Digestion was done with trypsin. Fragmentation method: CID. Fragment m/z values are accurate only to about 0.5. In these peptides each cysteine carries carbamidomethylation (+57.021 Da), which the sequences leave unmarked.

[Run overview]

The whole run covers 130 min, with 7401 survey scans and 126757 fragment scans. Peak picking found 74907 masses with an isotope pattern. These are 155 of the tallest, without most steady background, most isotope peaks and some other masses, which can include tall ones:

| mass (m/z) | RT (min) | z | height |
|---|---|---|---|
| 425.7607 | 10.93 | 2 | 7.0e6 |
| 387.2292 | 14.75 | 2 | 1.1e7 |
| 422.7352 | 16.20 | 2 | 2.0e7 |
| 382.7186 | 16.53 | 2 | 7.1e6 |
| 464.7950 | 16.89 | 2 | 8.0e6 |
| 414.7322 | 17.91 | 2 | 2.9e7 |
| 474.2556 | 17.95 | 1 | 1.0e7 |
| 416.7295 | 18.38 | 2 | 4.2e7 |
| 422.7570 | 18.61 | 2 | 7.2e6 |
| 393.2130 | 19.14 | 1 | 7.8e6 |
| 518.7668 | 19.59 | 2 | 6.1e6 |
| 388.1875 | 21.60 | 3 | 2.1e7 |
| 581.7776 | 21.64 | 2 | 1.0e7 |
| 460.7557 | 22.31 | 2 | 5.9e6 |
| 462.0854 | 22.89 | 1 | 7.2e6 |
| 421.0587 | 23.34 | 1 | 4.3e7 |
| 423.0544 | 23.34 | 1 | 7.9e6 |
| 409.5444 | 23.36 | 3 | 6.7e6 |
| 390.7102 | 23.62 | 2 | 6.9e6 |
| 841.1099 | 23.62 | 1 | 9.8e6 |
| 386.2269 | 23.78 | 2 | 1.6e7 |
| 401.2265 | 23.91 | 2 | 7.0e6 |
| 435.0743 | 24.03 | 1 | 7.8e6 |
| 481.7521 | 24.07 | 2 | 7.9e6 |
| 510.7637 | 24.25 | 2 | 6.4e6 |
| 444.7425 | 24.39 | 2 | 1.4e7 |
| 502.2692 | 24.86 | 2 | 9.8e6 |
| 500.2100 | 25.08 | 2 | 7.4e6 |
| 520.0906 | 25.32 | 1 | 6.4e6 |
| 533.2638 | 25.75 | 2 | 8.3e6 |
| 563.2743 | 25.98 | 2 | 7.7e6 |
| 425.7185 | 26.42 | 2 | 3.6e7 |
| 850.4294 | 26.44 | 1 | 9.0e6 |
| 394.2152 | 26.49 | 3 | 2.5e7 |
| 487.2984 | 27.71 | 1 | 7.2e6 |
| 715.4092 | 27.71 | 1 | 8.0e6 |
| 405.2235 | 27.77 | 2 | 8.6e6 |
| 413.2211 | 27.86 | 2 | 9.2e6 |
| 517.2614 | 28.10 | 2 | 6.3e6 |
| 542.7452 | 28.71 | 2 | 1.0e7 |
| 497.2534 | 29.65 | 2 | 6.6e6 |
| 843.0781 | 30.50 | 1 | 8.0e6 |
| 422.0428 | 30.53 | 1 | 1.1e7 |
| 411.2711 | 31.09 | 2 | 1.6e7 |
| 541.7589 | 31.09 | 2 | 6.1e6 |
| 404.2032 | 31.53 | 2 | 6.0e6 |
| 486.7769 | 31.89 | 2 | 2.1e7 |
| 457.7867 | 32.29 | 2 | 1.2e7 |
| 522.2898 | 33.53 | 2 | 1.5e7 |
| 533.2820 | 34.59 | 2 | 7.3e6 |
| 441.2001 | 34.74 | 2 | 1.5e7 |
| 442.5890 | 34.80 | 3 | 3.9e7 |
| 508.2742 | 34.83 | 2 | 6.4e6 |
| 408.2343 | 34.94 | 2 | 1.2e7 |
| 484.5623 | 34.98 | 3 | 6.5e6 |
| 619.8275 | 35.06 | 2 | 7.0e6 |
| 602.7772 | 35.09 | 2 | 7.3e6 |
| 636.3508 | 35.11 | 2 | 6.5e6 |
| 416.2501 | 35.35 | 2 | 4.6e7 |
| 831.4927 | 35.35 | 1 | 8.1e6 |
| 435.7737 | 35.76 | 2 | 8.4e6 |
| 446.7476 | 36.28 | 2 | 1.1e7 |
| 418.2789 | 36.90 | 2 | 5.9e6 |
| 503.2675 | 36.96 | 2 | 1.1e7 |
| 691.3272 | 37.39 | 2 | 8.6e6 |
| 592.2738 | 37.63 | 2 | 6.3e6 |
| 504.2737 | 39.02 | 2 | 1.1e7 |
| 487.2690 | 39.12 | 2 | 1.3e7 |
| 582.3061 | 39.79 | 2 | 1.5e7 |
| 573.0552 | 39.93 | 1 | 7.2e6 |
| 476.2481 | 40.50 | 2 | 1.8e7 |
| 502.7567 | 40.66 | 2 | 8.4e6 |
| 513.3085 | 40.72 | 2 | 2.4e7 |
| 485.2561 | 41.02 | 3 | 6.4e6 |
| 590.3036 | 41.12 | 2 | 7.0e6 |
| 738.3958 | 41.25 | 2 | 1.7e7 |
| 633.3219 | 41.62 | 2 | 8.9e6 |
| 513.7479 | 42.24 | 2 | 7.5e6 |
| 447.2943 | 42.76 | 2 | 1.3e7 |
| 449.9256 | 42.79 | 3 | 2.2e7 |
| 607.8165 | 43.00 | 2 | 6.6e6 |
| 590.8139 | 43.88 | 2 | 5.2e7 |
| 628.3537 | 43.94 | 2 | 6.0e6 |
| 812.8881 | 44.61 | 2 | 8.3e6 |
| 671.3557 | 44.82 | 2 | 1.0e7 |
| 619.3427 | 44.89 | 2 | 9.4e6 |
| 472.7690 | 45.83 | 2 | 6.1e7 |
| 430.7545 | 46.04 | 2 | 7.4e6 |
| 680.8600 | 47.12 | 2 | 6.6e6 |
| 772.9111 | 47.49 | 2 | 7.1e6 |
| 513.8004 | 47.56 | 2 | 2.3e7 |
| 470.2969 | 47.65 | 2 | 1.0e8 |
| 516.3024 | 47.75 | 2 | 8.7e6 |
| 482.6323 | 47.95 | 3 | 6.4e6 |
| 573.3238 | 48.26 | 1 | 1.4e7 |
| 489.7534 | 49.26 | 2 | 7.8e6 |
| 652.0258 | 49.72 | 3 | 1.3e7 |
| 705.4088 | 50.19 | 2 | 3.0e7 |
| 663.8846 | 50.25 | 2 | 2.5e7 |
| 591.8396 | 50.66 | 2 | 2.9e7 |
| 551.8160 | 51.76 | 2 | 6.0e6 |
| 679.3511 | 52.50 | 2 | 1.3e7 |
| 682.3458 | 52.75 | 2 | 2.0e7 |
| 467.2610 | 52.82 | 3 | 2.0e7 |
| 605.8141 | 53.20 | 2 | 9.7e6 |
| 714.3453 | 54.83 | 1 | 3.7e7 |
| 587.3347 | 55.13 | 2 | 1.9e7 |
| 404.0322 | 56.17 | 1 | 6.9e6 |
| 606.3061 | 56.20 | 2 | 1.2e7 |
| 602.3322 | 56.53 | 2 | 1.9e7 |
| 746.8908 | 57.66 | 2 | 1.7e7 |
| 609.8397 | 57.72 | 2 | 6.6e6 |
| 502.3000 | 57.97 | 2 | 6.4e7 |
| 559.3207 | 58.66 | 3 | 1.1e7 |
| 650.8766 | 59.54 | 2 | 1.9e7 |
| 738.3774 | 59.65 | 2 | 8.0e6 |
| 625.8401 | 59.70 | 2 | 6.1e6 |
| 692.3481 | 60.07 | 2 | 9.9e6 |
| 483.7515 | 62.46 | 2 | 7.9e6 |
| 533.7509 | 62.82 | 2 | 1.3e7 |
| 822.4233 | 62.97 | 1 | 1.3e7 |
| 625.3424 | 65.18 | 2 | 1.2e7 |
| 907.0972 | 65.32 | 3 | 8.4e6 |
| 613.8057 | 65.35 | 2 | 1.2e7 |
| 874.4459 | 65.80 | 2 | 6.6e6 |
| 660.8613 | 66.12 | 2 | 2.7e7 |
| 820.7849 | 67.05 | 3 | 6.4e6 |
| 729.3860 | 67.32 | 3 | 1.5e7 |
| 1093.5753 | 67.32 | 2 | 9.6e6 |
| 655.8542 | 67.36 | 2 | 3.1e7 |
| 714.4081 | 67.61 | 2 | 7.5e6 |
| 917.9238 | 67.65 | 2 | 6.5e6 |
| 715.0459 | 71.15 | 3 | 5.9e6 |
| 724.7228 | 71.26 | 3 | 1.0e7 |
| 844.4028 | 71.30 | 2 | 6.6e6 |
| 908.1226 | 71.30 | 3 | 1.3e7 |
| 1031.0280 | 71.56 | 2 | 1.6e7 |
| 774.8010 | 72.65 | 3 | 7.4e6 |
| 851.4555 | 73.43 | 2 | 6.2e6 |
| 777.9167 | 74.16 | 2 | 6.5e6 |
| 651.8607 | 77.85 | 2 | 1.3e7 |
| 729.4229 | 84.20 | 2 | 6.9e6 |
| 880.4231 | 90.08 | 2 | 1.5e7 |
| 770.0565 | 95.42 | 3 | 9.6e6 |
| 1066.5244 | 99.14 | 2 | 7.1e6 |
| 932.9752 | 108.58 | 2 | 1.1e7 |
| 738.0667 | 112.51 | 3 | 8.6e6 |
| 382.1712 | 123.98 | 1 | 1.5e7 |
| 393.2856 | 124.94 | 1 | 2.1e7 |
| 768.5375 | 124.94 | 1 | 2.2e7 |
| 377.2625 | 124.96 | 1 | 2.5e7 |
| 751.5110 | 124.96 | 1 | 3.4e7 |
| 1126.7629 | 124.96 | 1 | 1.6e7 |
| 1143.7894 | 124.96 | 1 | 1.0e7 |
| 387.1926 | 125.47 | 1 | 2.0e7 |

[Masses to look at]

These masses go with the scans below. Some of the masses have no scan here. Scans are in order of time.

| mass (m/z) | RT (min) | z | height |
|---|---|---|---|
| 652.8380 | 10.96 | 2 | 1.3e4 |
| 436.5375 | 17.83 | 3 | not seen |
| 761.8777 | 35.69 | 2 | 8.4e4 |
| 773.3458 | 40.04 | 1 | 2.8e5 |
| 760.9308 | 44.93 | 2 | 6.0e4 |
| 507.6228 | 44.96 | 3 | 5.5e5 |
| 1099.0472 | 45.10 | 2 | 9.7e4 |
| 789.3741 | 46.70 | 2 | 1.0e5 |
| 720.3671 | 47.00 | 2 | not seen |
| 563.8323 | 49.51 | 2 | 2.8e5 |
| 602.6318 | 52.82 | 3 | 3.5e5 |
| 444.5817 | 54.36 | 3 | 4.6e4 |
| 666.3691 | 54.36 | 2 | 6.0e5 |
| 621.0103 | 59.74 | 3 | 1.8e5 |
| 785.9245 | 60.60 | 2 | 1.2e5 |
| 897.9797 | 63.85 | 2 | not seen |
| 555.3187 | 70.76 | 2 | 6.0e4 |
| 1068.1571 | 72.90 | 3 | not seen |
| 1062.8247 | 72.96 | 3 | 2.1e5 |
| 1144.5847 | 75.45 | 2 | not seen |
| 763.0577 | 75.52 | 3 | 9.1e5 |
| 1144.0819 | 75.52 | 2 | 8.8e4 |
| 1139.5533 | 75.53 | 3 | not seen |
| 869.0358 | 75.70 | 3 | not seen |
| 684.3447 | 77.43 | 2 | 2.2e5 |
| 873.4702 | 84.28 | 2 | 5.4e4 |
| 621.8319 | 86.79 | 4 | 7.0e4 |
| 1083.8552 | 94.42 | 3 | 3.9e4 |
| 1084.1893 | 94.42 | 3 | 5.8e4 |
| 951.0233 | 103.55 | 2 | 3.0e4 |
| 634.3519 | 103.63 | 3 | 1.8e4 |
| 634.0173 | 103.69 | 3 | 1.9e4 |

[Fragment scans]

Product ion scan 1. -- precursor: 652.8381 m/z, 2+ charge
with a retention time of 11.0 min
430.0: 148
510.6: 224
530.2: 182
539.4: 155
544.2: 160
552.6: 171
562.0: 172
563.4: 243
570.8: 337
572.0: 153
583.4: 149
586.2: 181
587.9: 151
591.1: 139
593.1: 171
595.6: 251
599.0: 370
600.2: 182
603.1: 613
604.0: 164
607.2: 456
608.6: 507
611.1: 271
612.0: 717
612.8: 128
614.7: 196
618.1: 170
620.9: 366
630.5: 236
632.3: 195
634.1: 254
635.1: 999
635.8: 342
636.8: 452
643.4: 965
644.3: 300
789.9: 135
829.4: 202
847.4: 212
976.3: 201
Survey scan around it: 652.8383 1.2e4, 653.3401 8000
Annotation:
y7 847.4
b5 586.2
y7-H2O 829.4
Peptide call: VTQEQKEEVSK
Confidence: medium, 80%

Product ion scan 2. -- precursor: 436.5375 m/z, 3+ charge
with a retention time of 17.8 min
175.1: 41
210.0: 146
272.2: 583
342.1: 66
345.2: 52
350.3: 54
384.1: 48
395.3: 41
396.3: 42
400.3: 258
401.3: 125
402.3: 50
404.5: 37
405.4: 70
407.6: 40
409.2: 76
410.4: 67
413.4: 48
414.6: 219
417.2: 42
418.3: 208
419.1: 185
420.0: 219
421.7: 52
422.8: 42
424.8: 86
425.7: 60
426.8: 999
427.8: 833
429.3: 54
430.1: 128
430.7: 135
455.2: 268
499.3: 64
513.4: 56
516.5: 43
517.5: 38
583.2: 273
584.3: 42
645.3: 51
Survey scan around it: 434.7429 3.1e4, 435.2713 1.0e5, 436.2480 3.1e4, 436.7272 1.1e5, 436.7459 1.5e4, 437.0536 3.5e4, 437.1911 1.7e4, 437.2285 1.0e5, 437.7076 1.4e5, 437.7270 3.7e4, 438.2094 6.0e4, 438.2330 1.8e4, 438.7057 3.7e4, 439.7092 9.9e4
Annotation: none
Peptide call: unassigned

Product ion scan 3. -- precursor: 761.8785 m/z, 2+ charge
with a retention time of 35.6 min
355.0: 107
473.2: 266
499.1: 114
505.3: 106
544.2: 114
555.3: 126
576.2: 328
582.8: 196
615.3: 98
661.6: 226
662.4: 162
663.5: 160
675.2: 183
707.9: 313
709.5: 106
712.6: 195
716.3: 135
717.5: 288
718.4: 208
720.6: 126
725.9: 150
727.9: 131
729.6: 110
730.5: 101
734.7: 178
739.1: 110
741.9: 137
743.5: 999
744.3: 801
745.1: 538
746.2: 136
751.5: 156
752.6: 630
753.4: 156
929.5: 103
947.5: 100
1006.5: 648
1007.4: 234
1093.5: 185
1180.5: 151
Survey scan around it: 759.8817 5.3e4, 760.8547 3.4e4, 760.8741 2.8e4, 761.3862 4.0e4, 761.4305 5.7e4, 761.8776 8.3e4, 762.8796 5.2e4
Annotation:
y4 505.3
y5 +A 576.2
y6 +V 675.2
y9 +PYA 1006.5
y10 +S 1093.5
y11 +S 1180.5
b10 947.5
b6-H2O 499.1
b10-H2O 929.5
precursor-H2O++ 752.6
y9 isotope 1007.4
Peptide call: TVAASSPYAVAQDSR
Confidence: high, 99%

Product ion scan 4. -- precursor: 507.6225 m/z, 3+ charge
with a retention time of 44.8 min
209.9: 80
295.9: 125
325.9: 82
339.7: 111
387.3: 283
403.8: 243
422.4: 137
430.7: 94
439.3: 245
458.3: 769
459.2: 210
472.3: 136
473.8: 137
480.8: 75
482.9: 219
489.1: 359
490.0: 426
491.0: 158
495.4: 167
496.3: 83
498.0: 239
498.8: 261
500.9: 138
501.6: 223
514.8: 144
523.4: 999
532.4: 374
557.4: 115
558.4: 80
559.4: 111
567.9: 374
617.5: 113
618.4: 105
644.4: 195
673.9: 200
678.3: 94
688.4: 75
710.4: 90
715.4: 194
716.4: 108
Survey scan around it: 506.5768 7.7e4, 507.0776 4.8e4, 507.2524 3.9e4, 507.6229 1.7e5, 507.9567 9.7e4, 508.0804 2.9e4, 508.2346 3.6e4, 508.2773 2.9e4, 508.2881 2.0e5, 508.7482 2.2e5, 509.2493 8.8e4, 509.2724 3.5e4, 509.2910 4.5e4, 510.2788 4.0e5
Annotation:
y3 +VLR 387.3
y4 +A 458.3
y5 +V 557.4
y6 +S 644.4
y7 +A 715.4
y8++ +Q 422.4
b6 678.3
b6++ 339.7
b7++ +Q 403.8
b8++ +A 439.3
b9++ +S 482.9
b10++ +V 532.4
b11++ +A 567.9
b12++ +V 617.5
b13++ +L 673.9
b9-H2O++ 473.8
b10-H2O++ 523.4
y4 isotope 459.2
y7 isotope 716.4
Peptide call: LHAENIQASVAVLR
Confidence: high, 99%

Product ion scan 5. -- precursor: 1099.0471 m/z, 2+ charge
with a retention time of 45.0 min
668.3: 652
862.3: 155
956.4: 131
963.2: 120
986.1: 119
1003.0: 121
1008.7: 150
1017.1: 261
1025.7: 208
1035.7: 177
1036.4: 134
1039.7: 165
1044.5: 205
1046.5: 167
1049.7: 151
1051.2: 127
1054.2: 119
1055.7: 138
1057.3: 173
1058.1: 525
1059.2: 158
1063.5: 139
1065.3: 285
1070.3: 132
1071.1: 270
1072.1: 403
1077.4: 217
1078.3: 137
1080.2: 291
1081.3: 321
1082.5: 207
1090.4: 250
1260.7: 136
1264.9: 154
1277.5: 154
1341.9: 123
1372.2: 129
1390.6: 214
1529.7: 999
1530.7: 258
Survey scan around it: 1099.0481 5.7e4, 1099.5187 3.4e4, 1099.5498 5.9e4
Annotation:
y6 668.3
b8 862.3
b10 +SQ 1077.4
b14 1529.7
b10 isotope 1078.3
b14 isotope 1530.7
Peptide call: NESTLIFGSQHSLDPHTSVK
Confidence: low, 60%

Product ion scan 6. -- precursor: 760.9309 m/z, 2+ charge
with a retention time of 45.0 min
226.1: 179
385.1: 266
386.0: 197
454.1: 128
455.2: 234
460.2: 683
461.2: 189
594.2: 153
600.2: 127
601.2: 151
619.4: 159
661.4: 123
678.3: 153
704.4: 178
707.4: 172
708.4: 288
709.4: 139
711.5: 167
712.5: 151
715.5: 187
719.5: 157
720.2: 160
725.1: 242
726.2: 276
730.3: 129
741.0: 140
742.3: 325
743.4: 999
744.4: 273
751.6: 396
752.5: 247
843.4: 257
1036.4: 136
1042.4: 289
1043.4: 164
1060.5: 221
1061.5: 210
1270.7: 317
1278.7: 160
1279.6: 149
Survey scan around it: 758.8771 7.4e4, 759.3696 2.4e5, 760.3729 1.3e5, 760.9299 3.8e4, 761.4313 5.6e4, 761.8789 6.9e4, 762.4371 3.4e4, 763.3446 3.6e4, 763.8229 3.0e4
Annotation:
y7 715.5
y8 +Q 843.4
y12 1270.7
y13++ +H 704.4
b6 678.3
b6-NH3 661.4
precursor-H2O++ 751.6
Peptide call: LHAENIQASVAVLR
Confidence: fairly high, 90%

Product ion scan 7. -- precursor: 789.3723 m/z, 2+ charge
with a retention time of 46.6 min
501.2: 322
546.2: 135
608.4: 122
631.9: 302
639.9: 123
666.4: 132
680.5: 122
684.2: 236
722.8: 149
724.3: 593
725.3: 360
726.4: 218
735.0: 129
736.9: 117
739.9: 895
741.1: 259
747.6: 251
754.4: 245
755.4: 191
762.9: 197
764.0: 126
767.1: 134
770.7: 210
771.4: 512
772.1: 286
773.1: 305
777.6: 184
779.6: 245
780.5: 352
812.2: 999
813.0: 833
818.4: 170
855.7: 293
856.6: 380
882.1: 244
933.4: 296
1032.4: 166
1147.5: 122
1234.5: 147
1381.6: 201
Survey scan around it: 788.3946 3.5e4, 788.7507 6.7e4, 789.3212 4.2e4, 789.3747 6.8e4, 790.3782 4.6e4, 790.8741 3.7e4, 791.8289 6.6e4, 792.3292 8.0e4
Annotation:
y6 747.6
y7 +A 818.4
y8 +D 933.4
y9 +V 1032.4
y10 +D 1147.5
y11 +S 1234.5
y12 +F 1381.6
y13++ +P 739.9
b5 546.2
precursor-H2O++ 780.5
Peptide call: VPFSDVDAEEVQSR
Confidence: high, 99%

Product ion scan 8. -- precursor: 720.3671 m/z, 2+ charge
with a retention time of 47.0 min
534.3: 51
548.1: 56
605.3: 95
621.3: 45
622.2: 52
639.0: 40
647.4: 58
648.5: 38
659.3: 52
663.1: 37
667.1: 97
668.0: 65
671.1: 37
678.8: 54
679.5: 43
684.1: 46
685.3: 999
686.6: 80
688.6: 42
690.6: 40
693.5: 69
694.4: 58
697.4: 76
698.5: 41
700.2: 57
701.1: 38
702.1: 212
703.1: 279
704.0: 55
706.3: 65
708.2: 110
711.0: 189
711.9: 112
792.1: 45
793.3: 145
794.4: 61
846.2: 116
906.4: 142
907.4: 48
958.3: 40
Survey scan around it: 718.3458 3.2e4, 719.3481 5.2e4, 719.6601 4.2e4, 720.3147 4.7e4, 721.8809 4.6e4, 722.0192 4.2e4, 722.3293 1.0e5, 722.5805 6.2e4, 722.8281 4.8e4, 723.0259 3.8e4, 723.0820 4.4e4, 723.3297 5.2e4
Annotation:
y5 548.1
y6 +G 605.3
y7 +T 706.3
y8 +S 793.3
y9 +I 906.4
b5 534.3
b6 +I 647.4
y8 isotope 794.4
y9 isotope 907.4
Peptide call: YGSLIISTGCAAAR
Confidence: fairly high, 90%

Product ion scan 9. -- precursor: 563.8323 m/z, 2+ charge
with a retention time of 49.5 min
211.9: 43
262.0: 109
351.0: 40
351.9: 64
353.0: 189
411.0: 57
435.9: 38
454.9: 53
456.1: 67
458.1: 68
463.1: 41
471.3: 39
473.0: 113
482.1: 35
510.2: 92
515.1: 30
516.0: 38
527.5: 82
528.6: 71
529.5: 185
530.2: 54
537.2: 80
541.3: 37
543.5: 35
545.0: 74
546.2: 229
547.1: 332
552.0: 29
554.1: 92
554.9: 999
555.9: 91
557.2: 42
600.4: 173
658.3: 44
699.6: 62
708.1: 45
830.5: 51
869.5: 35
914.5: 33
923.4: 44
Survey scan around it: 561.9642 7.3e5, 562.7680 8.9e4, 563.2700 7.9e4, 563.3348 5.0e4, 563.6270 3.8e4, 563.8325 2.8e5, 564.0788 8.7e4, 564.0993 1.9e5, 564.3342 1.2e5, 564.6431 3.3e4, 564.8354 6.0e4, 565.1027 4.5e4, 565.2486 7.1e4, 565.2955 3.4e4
Annotation:
y5 529.5
y6 +A 600.4
y7 +V 699.6
y9 +VA 869.5
b5 527.5
b5-NH3 510.2
precursor-H2O++ 554.9
Peptide call: QEVAVAAGLLR
Confidence: high, 99%

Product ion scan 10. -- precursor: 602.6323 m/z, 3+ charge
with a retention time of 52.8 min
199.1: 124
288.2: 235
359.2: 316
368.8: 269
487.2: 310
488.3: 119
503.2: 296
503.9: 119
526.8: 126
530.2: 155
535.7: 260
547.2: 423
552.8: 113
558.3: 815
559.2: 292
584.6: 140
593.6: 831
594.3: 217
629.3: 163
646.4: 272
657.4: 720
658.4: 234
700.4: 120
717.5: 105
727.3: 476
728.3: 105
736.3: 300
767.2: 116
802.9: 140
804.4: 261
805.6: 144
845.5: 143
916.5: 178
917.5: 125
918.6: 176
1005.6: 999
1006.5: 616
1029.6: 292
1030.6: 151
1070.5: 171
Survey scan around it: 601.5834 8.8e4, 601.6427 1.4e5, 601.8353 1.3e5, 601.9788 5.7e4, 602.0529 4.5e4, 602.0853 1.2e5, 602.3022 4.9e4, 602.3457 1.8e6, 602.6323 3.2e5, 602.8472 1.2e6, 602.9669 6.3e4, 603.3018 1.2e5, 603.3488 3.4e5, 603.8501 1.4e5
Annotation:
y6 736.3
y6++ 368.8
y13++ 717.5
b11 1070.5
b12++ +P 584.6
b11++ or y9++ 535.7
Peptide call: TSLAVHGADAFPFTSER
Confidence: fairly high, 90%

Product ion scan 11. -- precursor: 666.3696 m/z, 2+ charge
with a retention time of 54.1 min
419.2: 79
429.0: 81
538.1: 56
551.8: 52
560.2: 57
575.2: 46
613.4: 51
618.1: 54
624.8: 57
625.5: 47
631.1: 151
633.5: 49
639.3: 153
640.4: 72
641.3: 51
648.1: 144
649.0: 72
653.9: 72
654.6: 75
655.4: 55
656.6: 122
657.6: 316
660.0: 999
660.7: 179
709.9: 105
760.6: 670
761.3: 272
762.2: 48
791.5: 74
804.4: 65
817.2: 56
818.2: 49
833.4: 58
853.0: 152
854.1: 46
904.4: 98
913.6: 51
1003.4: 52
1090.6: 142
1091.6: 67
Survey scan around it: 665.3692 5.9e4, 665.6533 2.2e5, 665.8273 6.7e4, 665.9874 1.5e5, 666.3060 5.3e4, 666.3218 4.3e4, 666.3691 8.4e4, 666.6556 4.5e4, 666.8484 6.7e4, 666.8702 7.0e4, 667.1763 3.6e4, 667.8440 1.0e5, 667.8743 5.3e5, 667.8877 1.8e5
Annotation:
y3 +FPR 419.2
y5 +GV 575.2
y7 +ES 791.5
y8 +I 904.4
y9 +V 1003.4
y10 +S 1090.6
b9 913.6
precursor-H2O++ 657.6
y10 isotope 1091.6
Peptide call: IQSVIESGVFPR
Confidence: fairly high, 90%

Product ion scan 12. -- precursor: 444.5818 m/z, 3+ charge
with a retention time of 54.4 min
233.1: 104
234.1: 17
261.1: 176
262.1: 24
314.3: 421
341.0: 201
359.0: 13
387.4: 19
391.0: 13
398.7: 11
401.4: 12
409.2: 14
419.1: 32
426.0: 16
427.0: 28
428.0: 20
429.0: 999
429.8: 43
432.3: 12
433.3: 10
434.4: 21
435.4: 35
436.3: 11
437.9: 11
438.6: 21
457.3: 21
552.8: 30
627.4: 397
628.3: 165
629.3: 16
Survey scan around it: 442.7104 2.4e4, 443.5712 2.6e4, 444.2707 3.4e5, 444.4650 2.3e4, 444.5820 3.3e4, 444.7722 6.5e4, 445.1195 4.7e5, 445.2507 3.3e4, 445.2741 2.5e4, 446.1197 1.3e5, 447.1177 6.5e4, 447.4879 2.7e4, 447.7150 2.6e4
Annotation:
y3 +FPR 419.1
b9++ 457.3
precursor-H2O+++ 438.6
Peptide call: IQSVIESGVFPR
Confidence: low, 60%

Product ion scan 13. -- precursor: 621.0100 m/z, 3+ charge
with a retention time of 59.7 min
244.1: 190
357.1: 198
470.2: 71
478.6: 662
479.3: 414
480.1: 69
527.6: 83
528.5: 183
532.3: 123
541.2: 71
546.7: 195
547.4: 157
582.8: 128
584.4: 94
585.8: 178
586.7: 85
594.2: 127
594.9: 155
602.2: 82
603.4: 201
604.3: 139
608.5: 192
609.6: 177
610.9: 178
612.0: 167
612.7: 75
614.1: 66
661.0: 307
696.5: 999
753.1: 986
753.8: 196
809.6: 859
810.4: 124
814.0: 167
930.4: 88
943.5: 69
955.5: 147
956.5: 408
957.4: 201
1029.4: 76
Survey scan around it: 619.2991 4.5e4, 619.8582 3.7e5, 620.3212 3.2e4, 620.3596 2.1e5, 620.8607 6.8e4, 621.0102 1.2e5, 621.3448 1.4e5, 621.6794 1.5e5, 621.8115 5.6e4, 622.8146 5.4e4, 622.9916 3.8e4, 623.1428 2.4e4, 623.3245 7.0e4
Annotation:
y9++ 546.7
y11++ +LD 661.0
y12++ +A 696.5
y13++ +L 753.1
y14++ +L 809.6
y15+++ +Q 582.8
b2 +DQ 244.1
b3 +L 357.1
b4 +L 470.2
b5 +A 541.2
Peptide call: DQLLALDPLDKDHVIR
Confidence: low, 45%
Alternatives: DQLIALDPLDKDHVIR - low, 45%
The sequence fits with Ile and with Leu.

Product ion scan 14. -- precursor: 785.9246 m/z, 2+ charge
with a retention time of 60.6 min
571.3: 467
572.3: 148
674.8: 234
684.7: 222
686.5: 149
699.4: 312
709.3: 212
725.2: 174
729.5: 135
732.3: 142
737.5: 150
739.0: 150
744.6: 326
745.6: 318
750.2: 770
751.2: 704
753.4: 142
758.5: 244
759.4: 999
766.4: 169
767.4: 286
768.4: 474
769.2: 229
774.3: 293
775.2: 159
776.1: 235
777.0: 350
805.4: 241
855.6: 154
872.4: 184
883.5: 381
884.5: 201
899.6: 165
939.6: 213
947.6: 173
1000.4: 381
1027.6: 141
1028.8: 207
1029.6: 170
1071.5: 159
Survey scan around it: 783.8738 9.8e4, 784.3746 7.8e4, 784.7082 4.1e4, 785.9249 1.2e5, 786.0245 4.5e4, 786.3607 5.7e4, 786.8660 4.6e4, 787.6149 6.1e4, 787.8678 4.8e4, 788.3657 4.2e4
Annotation:
y5 571.3
y7 +GA 699.4
y9 +IS 899.6
y10 +Q 1027.6
b8 872.4
b10 +GA 1000.4
b7-H2O 767.4
precursor-H2O++ 777.0
y5 isotope 572.3
Peptide call: SDELVQISGAPSLVR
Confidence: fairly high, 90%

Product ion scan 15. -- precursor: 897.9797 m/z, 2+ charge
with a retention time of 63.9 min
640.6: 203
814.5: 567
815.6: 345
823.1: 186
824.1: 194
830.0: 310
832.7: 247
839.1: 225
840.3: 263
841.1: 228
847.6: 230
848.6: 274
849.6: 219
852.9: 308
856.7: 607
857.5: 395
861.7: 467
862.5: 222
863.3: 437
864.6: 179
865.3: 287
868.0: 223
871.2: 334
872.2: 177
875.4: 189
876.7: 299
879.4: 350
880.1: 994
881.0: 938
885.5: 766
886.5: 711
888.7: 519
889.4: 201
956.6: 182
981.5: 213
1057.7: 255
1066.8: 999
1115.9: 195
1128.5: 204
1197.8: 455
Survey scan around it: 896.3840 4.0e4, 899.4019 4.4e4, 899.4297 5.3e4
Annotation:
y7 814.5
y8 +A 885.5
y9 +A 956.6
y10 +T 1057.7
y11 +A 1128.5
b11 981.5
precursor-H2O++ 888.7
y7 isotope 815.6
Peptide call: NPSPLSAATAAPGVCLLR
Confidence: fairly high, 90%

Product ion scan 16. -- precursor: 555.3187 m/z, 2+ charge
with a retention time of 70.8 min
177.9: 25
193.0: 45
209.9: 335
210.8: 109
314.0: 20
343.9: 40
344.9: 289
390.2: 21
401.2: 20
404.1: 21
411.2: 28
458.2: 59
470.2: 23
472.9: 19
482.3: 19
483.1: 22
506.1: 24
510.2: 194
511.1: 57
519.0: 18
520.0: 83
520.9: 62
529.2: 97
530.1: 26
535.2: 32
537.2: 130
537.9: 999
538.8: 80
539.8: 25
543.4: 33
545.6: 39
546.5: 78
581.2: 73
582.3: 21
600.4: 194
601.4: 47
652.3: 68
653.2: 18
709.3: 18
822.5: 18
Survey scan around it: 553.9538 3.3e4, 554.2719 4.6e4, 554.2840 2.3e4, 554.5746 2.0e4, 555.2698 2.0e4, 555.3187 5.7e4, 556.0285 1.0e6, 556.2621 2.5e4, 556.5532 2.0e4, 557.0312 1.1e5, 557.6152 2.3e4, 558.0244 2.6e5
Compared with scan 9, this peptide measures about 17.03 Da lighter. The peaks in common include that scan's y5 and y6. Moved by the same mass: scan 9's b5 to 510.2.
Annotation:
y3 +LLR 401.2
y4 +G 458.2
y5 +A 529.2
y6 +A 600.4
b4 411.2
b5 +V 510.2
b6 +A 581.2
b7 +A 652.3
b8 +G 709.3
b9 +L 822.5
b5 isotope 511.1
y5 isotope 530.1
y6 isotope 601.4
b7 isotope 653.2
Peptide call: [-17.0265]-QEVAVAAGLLR
Confidence: high, 99%

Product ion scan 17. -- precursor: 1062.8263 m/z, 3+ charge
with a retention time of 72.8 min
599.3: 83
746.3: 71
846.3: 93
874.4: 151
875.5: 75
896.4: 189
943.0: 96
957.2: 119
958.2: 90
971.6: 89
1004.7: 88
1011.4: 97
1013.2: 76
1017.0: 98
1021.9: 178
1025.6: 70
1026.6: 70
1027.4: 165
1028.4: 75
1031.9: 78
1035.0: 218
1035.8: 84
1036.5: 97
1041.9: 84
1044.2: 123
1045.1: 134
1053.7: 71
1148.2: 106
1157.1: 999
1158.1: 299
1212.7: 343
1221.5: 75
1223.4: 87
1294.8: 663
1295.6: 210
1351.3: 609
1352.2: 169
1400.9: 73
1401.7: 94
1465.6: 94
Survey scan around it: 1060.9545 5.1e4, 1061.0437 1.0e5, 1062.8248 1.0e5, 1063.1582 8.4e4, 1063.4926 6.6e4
Annotation:
y8 957.2
y10 +HE 1223.4
y17++ 943.0
y21++ 1157.1
y22++ +Q 1221.5
y23++ +F 1294.8
y24++ +L 1351.3
y25++ +V 1400.9
y26++ +E 1465.6
b5 599.3
b6 +F 746.3
b7 +Q 874.4
b8 +P 971.6
y21-H2O++ 1148.2
b19-H2O++ 1041.9
b7 isotope 875.5
y8 isotope 958.2
Peptide call: CPEVLFQPSMIGMESSGIHETTYNSIMK
Confidence: fairly high, 90%

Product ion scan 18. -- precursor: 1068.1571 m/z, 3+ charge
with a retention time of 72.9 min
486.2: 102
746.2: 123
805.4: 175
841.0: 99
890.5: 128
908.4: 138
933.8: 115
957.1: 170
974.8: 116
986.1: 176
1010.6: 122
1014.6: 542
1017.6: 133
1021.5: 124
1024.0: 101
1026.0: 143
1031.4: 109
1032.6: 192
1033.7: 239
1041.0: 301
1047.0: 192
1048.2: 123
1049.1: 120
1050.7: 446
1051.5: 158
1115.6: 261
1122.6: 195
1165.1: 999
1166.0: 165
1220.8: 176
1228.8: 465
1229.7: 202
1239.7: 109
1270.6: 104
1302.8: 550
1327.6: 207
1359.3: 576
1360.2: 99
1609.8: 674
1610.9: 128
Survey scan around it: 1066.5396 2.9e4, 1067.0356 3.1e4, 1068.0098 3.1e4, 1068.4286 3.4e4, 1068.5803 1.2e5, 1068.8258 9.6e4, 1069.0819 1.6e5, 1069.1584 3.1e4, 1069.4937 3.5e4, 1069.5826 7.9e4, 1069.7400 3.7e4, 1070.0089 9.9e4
Annotation:
y21++ 1165.1
y22++ +Q 1228.8
y23++ +F 1302.8
y24++ +L 1359.3
b4 486.2
b6 +LF 746.2
Peptide call: CPEVLFQPSM[+15.9949]IGMESSGIHETTYNSIMK
Confidence: low, 45%
Alternatives: CPEVLFQPSMIGMESSGIHETTYNSIM[+15.9949]K - very low, 15%
Localization is not certain.

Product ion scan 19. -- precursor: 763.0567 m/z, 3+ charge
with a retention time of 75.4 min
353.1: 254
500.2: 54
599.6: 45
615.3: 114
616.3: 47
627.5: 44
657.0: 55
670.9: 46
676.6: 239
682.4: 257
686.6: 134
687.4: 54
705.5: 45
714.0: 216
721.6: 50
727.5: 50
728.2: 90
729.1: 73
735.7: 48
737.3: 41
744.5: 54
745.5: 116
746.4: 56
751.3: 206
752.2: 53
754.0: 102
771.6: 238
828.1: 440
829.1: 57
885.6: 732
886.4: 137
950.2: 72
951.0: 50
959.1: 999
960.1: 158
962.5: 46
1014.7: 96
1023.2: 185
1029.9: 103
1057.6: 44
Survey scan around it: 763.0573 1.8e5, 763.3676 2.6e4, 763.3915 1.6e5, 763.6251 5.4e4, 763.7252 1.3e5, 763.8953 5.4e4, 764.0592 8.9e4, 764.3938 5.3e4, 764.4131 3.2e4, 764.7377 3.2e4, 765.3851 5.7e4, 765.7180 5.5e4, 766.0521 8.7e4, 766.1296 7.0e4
Annotation:
y6 686.6
y8 +YL 962.5
y11++ +NVH 657.0
y12++ +N 714.0
y13++ +D 771.6
y14++ +L 828.1
y15++ +D 885.6
y16++ +F 959.1
y17++ +Q 1023.2
y17+++ 682.4
b17++ 1014.7
b3-H2O 353.1
b4-H2O 500.2
b5-H2O 615.3
b6-H2O 728.2
Peptide call: ELQFDLDNNVHYLDITPLK
Confidence: high, 99%

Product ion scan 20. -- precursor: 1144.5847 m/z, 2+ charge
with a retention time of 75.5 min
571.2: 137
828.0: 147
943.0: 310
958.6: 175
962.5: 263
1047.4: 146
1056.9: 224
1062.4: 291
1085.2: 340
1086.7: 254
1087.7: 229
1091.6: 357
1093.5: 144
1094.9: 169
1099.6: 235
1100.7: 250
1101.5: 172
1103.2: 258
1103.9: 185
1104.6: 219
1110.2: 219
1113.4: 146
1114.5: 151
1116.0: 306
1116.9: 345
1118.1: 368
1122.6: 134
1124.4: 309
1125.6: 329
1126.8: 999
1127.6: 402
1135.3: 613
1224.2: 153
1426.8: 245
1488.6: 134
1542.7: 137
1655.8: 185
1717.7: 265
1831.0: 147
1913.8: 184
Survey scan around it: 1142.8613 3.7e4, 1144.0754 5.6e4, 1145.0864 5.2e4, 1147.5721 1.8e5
Annotation:
y5 571.2
y8 +YLD 962.5
y9 +H 1099.6
y12 +NNV 1426.8
y14++ +LD 828.0
b12 1488.6
b8-NH3 958.6
b16-NH3 1913.8
precursor-H2O++ 1135.3
Peptide call: ELQFDLDNNVHYLDITPLK picked at isotope +1
Confidence: fairly high, 90%

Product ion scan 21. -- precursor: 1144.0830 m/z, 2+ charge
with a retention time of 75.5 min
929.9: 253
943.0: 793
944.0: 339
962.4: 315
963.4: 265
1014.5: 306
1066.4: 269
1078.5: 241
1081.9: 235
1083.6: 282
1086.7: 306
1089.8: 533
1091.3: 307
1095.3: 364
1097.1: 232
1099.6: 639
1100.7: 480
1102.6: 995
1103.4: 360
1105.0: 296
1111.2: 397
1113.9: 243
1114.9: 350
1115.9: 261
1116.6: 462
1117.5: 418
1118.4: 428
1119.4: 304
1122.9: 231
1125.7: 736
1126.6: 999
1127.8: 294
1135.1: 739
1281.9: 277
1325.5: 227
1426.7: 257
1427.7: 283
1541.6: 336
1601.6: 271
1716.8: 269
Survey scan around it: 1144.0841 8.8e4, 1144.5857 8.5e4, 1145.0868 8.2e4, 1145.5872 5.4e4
Annotation:
y8 962.4
y9 +H 1099.6
y12 +NNV 1426.7
y13 +D 1541.6
b11 1325.5
b13 +YL 1601.6
b14 +D 1716.8
precursor-H2O++ 1135.1
y9 isotope 1100.7
y12 isotope 1427.7
Peptide call: ELQFDLDNNVHYLDITPLK
Confidence: fairly high, 90%

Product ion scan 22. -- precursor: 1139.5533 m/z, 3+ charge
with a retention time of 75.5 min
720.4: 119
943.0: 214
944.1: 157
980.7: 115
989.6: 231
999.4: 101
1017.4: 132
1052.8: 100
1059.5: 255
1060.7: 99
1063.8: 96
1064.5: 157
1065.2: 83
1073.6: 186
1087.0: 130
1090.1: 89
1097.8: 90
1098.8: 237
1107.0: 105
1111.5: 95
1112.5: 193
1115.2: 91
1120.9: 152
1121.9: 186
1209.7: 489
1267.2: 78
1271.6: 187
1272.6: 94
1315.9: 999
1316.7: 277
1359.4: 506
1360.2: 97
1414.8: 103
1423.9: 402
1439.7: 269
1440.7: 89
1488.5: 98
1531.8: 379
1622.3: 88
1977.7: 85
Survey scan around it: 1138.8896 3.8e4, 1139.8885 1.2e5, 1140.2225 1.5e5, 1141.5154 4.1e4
Annotation:
y9 1059.5
y11 +PD 1271.6
y13 +PA 1439.7
y13++ 720.4
y22++ 1209.7
y23++ +D 1267.2
y24++ +P 1315.9
y25++ +S 1359.4
y26++ +E 1423.9
y27++ +E 1488.5
y28++ +S 1531.8
b9 999.4
b18 1977.7
b18++ 989.6
b20++ +PA 1073.6
b21++ +P 1121.9
y26-H2O++ 1414.8
b18-H2O++ 980.7
b20-H2O++ or y29+++ 1064.5
y9 isotope 1060.7
y11 isotope 1272.6
y13 isotope 1440.7
Peptide call: ILQSEESPDPSTDLEHAQPAPDPVLDEFLAR
Confidence: fairly high, 90%

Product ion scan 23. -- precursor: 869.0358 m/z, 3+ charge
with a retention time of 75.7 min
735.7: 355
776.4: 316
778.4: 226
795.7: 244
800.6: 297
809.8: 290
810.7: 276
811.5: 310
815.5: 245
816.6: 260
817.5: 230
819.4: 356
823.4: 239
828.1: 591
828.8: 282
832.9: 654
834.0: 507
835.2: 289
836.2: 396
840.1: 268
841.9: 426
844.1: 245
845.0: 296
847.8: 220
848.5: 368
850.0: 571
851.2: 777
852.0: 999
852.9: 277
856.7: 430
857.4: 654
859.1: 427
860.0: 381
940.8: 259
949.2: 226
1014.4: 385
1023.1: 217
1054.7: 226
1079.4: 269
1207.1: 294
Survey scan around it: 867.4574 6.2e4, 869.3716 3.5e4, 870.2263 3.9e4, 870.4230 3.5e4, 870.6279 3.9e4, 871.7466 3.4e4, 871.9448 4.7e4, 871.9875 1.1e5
Annotation:
y14++ 735.7
y15++ +E 800.6
y19++ 1023.1
b7 836.2
b14++ 776.4
b23-H2O++ 1207.1
b15++ or y16++ 856.7
b20++ or y20++ 1079.4
Peptide call: ECGTIFQGLESLTDCCGGDGTTAR
Confidence: fairly high, 90%

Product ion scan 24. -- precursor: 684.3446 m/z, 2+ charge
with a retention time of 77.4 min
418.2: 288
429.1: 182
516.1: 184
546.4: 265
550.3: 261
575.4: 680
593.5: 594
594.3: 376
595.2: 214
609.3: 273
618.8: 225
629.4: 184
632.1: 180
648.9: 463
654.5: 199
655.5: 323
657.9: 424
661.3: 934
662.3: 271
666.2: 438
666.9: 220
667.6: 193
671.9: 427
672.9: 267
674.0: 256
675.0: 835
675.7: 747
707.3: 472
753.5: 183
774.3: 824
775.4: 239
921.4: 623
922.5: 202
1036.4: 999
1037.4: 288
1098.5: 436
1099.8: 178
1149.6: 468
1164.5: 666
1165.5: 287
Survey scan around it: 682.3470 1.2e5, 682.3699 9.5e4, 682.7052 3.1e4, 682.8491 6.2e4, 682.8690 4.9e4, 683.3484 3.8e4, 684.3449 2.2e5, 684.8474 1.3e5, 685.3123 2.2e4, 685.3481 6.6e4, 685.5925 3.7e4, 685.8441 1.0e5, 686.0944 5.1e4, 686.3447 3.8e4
Annotation:
y4 418.2
y5 +Q 546.4
y6 +D 661.3
y7 +L 774.3
y8 +F 921.4
y9 +D 1036.4
y10 +L 1149.6
y10++ 575.4
y11++ +F 648.9
b6 707.3
b10 1164.5
b4-H2O 429.1
precursor-H2O++ 675.0
y6 isotope 662.3
y7 isotope 775.4
y8 isotope 922.5
y9 isotope 1037.4
b10 isotope 1165.5
Peptide call: AFLDFLDQDVGK
Confidence: high, 99%

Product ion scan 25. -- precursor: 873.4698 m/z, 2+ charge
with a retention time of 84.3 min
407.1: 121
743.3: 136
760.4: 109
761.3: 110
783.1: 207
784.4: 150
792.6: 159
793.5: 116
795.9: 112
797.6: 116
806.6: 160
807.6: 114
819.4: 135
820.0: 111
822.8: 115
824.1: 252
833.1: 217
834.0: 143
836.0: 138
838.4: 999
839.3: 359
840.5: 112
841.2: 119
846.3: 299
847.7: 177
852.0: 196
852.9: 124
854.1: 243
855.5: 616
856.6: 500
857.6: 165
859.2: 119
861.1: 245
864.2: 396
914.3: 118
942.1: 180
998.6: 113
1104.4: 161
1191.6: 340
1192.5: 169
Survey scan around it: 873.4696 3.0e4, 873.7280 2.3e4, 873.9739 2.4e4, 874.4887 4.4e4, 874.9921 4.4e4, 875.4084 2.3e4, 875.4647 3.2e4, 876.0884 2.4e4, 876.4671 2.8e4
Annotation:
y3 +MEK 407.1
y6 +QLL 761.3
y9 +EVD 1104.4
y10 +S 1191.6
y13++ +SLQ 760.4
precursor-H2O++ 864.2
y10 isotope 1192.5
Peptide call: LLSLQSEVDQLLMEK
Confidence: fairly high, 90%

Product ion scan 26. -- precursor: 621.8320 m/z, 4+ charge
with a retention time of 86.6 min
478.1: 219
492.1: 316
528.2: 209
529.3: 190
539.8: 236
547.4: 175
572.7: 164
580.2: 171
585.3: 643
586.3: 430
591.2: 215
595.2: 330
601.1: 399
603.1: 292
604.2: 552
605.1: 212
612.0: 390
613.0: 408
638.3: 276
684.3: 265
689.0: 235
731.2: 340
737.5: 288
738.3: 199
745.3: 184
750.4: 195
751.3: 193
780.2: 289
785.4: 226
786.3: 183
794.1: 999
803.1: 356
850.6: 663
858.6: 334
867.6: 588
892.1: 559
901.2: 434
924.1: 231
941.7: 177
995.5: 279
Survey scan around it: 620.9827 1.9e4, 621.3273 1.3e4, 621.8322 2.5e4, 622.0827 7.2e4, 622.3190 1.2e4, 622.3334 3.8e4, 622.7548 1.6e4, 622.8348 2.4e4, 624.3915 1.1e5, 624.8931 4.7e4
Annotation:
y4 528.2
y5 +G 585.3
y6 +V 684.3
y7 +T 785.4
y12++ 689.0
y14++ +DL 803.1
y15++ +E 867.6
y16++ +I 924.1
b4 478.1
b5 +C 638.3
b8 +IED 995.5
b10++ +LV 604.2
b12++ +HE 737.5
b12+++ 492.1
b13++ +I 794.1
b14++ +L 850.6
b15++ +T 901.2
b15+++ 601.1
b19+++ 731.2
b16-H2O++ 941.7
y13++ or y19+++ 745.3
Peptide call: HNIICIEDLVHEILTVGPHFK
Confidence: high, 99%

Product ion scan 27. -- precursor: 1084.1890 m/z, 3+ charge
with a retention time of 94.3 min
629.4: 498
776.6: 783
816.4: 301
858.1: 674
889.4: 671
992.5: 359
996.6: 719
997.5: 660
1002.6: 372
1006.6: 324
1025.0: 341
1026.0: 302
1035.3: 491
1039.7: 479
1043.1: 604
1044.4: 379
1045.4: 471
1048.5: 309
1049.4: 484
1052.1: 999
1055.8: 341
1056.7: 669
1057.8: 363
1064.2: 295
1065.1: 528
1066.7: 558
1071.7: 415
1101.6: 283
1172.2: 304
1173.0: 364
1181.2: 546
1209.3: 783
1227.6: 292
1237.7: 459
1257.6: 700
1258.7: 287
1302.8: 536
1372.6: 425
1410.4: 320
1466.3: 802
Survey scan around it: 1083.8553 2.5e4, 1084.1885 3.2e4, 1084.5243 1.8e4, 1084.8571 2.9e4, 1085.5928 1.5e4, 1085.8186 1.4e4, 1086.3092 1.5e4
Annotation:
y8 889.4
y9 +I 1002.6
y12 +PAS 1257.6
y13 +D 1372.6
b15++ 858.1
b21++ 1181.2
b22++ +I 1237.7
b26++ 1466.3
b14++ or y7 776.6
y12 isotope 1258.7
Peptide call: FDLRPGASSNDDYLYYDPASIIICAIGSR picked at isotope +1
Confidence: fairly high, 90%

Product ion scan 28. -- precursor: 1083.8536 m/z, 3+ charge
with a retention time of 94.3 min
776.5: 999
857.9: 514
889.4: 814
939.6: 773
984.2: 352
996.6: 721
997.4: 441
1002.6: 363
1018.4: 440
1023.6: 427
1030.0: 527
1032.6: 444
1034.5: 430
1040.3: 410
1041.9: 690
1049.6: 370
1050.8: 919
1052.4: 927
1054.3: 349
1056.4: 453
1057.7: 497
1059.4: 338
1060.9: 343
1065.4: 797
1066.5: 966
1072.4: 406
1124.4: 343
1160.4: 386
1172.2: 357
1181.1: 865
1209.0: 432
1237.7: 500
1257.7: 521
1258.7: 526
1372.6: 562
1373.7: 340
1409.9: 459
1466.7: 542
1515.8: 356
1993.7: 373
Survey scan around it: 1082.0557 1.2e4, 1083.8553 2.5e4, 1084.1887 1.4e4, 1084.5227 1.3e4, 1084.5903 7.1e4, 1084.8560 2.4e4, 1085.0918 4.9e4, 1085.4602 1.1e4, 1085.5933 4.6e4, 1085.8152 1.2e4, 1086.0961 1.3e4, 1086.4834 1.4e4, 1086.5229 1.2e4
Annotation:
y8 889.4
y9 +I 1002.6
y12 +PAS 1257.7
y13 +D 1372.6
b15++ 857.9
b16++ +Y 939.6
b20++ 1124.4
b21++ +I 1181.1
b22++ +I 1237.7
b25++ +ICA 1409.9
y7 or b14++ 776.5
y27+++ or b17++ 996.6
y13 isotope 1373.7
Peptide call: FDLRPGASSNDDYLYYDPASIIICAIGSR
Confidence: fairly high, 90%

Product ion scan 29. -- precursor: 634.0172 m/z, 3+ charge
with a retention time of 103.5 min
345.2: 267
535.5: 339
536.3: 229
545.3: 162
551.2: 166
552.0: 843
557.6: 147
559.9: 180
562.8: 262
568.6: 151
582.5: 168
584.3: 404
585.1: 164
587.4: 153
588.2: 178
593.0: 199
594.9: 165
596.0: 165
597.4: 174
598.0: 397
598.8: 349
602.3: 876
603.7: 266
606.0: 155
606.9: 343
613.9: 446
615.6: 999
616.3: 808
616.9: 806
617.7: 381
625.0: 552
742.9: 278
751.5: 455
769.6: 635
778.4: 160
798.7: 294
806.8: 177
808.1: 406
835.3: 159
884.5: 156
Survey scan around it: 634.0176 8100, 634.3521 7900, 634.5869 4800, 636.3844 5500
Annotation:
y3 +GLR 345.2
y5 +SL 545.3
y6 +G 602.3
y15++ 751.5
y16++ +I 808.1
b16++ 778.4
b17++ +G 806.8
b16-H2O++ 769.6
b12-H2O++ or y6-H2O 584.3
Peptide call: DGLISAEELGTVLGSLGLR
Confidence: fairly high, 85%

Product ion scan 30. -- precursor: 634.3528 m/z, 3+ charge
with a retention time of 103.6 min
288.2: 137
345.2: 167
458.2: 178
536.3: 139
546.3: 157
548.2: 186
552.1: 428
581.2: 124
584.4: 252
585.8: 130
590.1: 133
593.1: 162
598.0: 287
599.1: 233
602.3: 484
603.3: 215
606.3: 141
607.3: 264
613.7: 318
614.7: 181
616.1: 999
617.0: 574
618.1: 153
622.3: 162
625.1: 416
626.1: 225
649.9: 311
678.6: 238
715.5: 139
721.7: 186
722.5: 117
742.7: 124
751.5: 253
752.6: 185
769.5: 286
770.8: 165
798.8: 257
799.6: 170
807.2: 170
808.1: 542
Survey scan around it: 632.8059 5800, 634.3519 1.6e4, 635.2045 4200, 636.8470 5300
Annotation:
y2 +LR 288.2
y3 +G 345.2
y6 +GSL 602.3
y7 +L 715.5
y15++ 751.5
y16++ +I 808.1
b13++ 649.9
b14++ +G 678.6
b17++ +SLG 807.2
y4 or y9++ 458.2
b12-H2O++ or y6-H2O 584.4
y6 isotope 603.3
Peptide call: DGLISAEELGTVLGSLGLR picked at isotope +1
Confidence: fairly high, 90%

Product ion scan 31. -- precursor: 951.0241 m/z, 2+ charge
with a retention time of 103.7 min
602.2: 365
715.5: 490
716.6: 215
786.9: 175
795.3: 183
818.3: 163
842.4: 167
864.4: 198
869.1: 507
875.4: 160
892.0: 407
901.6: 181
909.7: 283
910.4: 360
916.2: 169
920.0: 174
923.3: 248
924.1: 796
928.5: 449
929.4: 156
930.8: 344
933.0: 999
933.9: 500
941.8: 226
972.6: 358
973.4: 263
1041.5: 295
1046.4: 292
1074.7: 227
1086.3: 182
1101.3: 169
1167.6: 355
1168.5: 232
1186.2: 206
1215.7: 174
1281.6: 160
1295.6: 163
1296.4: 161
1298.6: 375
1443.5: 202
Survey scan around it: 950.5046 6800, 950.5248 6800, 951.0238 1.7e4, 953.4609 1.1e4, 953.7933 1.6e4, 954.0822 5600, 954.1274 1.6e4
Annotation:
y6 602.2
y7 +L 715.5
y10 +GTV 972.6
y17++ 864.4
b9 928.5
b13 1298.6
b9-H2O 910.4
b12-H2O 1167.6
precursor-H2O++ 941.8
y7 isotope 716.6
b9 isotope 929.4
y10 isotope 973.4
b12-H2O isotope 1168.5
Peptide call: DGLISAEELGTVLGSLGLR picked at isotope +1
Confidence: fairly high, 90%

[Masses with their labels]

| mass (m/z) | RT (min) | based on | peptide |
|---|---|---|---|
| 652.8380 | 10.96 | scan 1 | VTQEQKEEVSK (uncertain) |
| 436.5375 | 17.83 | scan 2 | unassigned |
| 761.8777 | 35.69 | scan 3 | TVAASSPYAVAQDSR |
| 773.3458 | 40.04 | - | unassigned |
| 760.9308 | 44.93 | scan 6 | LHAENIQASVAVLR |
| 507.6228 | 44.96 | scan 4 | LHAENIQASVAVLR |
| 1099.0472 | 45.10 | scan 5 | NESTLIFGSQHSLDPHTSVK (uncertain) |
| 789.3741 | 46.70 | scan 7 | VPFSDVDAEEVQSR |
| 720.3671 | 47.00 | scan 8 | YGSLIISTGCAAAR |
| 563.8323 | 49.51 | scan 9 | QEVAVAAGLLR |
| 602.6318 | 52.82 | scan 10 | TSLAVHGADAFPFTSER |
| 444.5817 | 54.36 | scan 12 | IQSVIESGVFPR (uncertain) |
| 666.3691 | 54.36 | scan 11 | IQSVIESGVFPR |
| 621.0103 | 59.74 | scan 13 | DQLLALDPLDKDHVIR (I or L uncertain) |
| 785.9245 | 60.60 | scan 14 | SDELVQISGAPSLVR |
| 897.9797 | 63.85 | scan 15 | NPSPLSAATAAPGVCLLR |
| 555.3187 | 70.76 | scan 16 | [-17.0265]-QEVAVAAGLLR |
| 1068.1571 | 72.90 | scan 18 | CPEVLFQPSM[+15.9949]IGMESSGIHETTYNSIMK (only a guess) |
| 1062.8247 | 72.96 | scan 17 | CPEVLFQPSMIGMESSGIHETTYNSIMK |
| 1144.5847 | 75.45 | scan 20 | ELQFDLDNNVHYLDITPLK picked at isotope +1 |
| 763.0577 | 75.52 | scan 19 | ELQFDLDNNVHYLDITPLK |
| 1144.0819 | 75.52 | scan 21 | ELQFDLDNNVHYLDITPLK |
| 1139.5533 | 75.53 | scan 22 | ILQSEESPDPSTDLEHAQPAPDPVLDEFLAR |
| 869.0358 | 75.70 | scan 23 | ECGTIFQGLESLTDCCGGDGTTAR |
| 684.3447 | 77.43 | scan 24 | AFLDFLDQDVGK |
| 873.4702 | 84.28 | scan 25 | LLSLQSEVDQLLMEK |
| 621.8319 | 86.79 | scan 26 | HNIICIEDLVHEILTVGPHFK |
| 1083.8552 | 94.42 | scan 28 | FDLRPGASSNDDYLYYDPASIIICAIGSR |
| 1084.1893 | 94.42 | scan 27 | FDLRPGASSNDDYLYYDPASIIICAIGSR picked at isotope +1 |
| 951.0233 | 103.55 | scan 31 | DGLISAEELGTVLGSLGLR picked at isotope +1 |
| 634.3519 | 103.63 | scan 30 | DGLISAEELGTVLGSLGLR picked at isotope +1 |
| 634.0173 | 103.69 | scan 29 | DGLISAEELGTVLGSLGLR |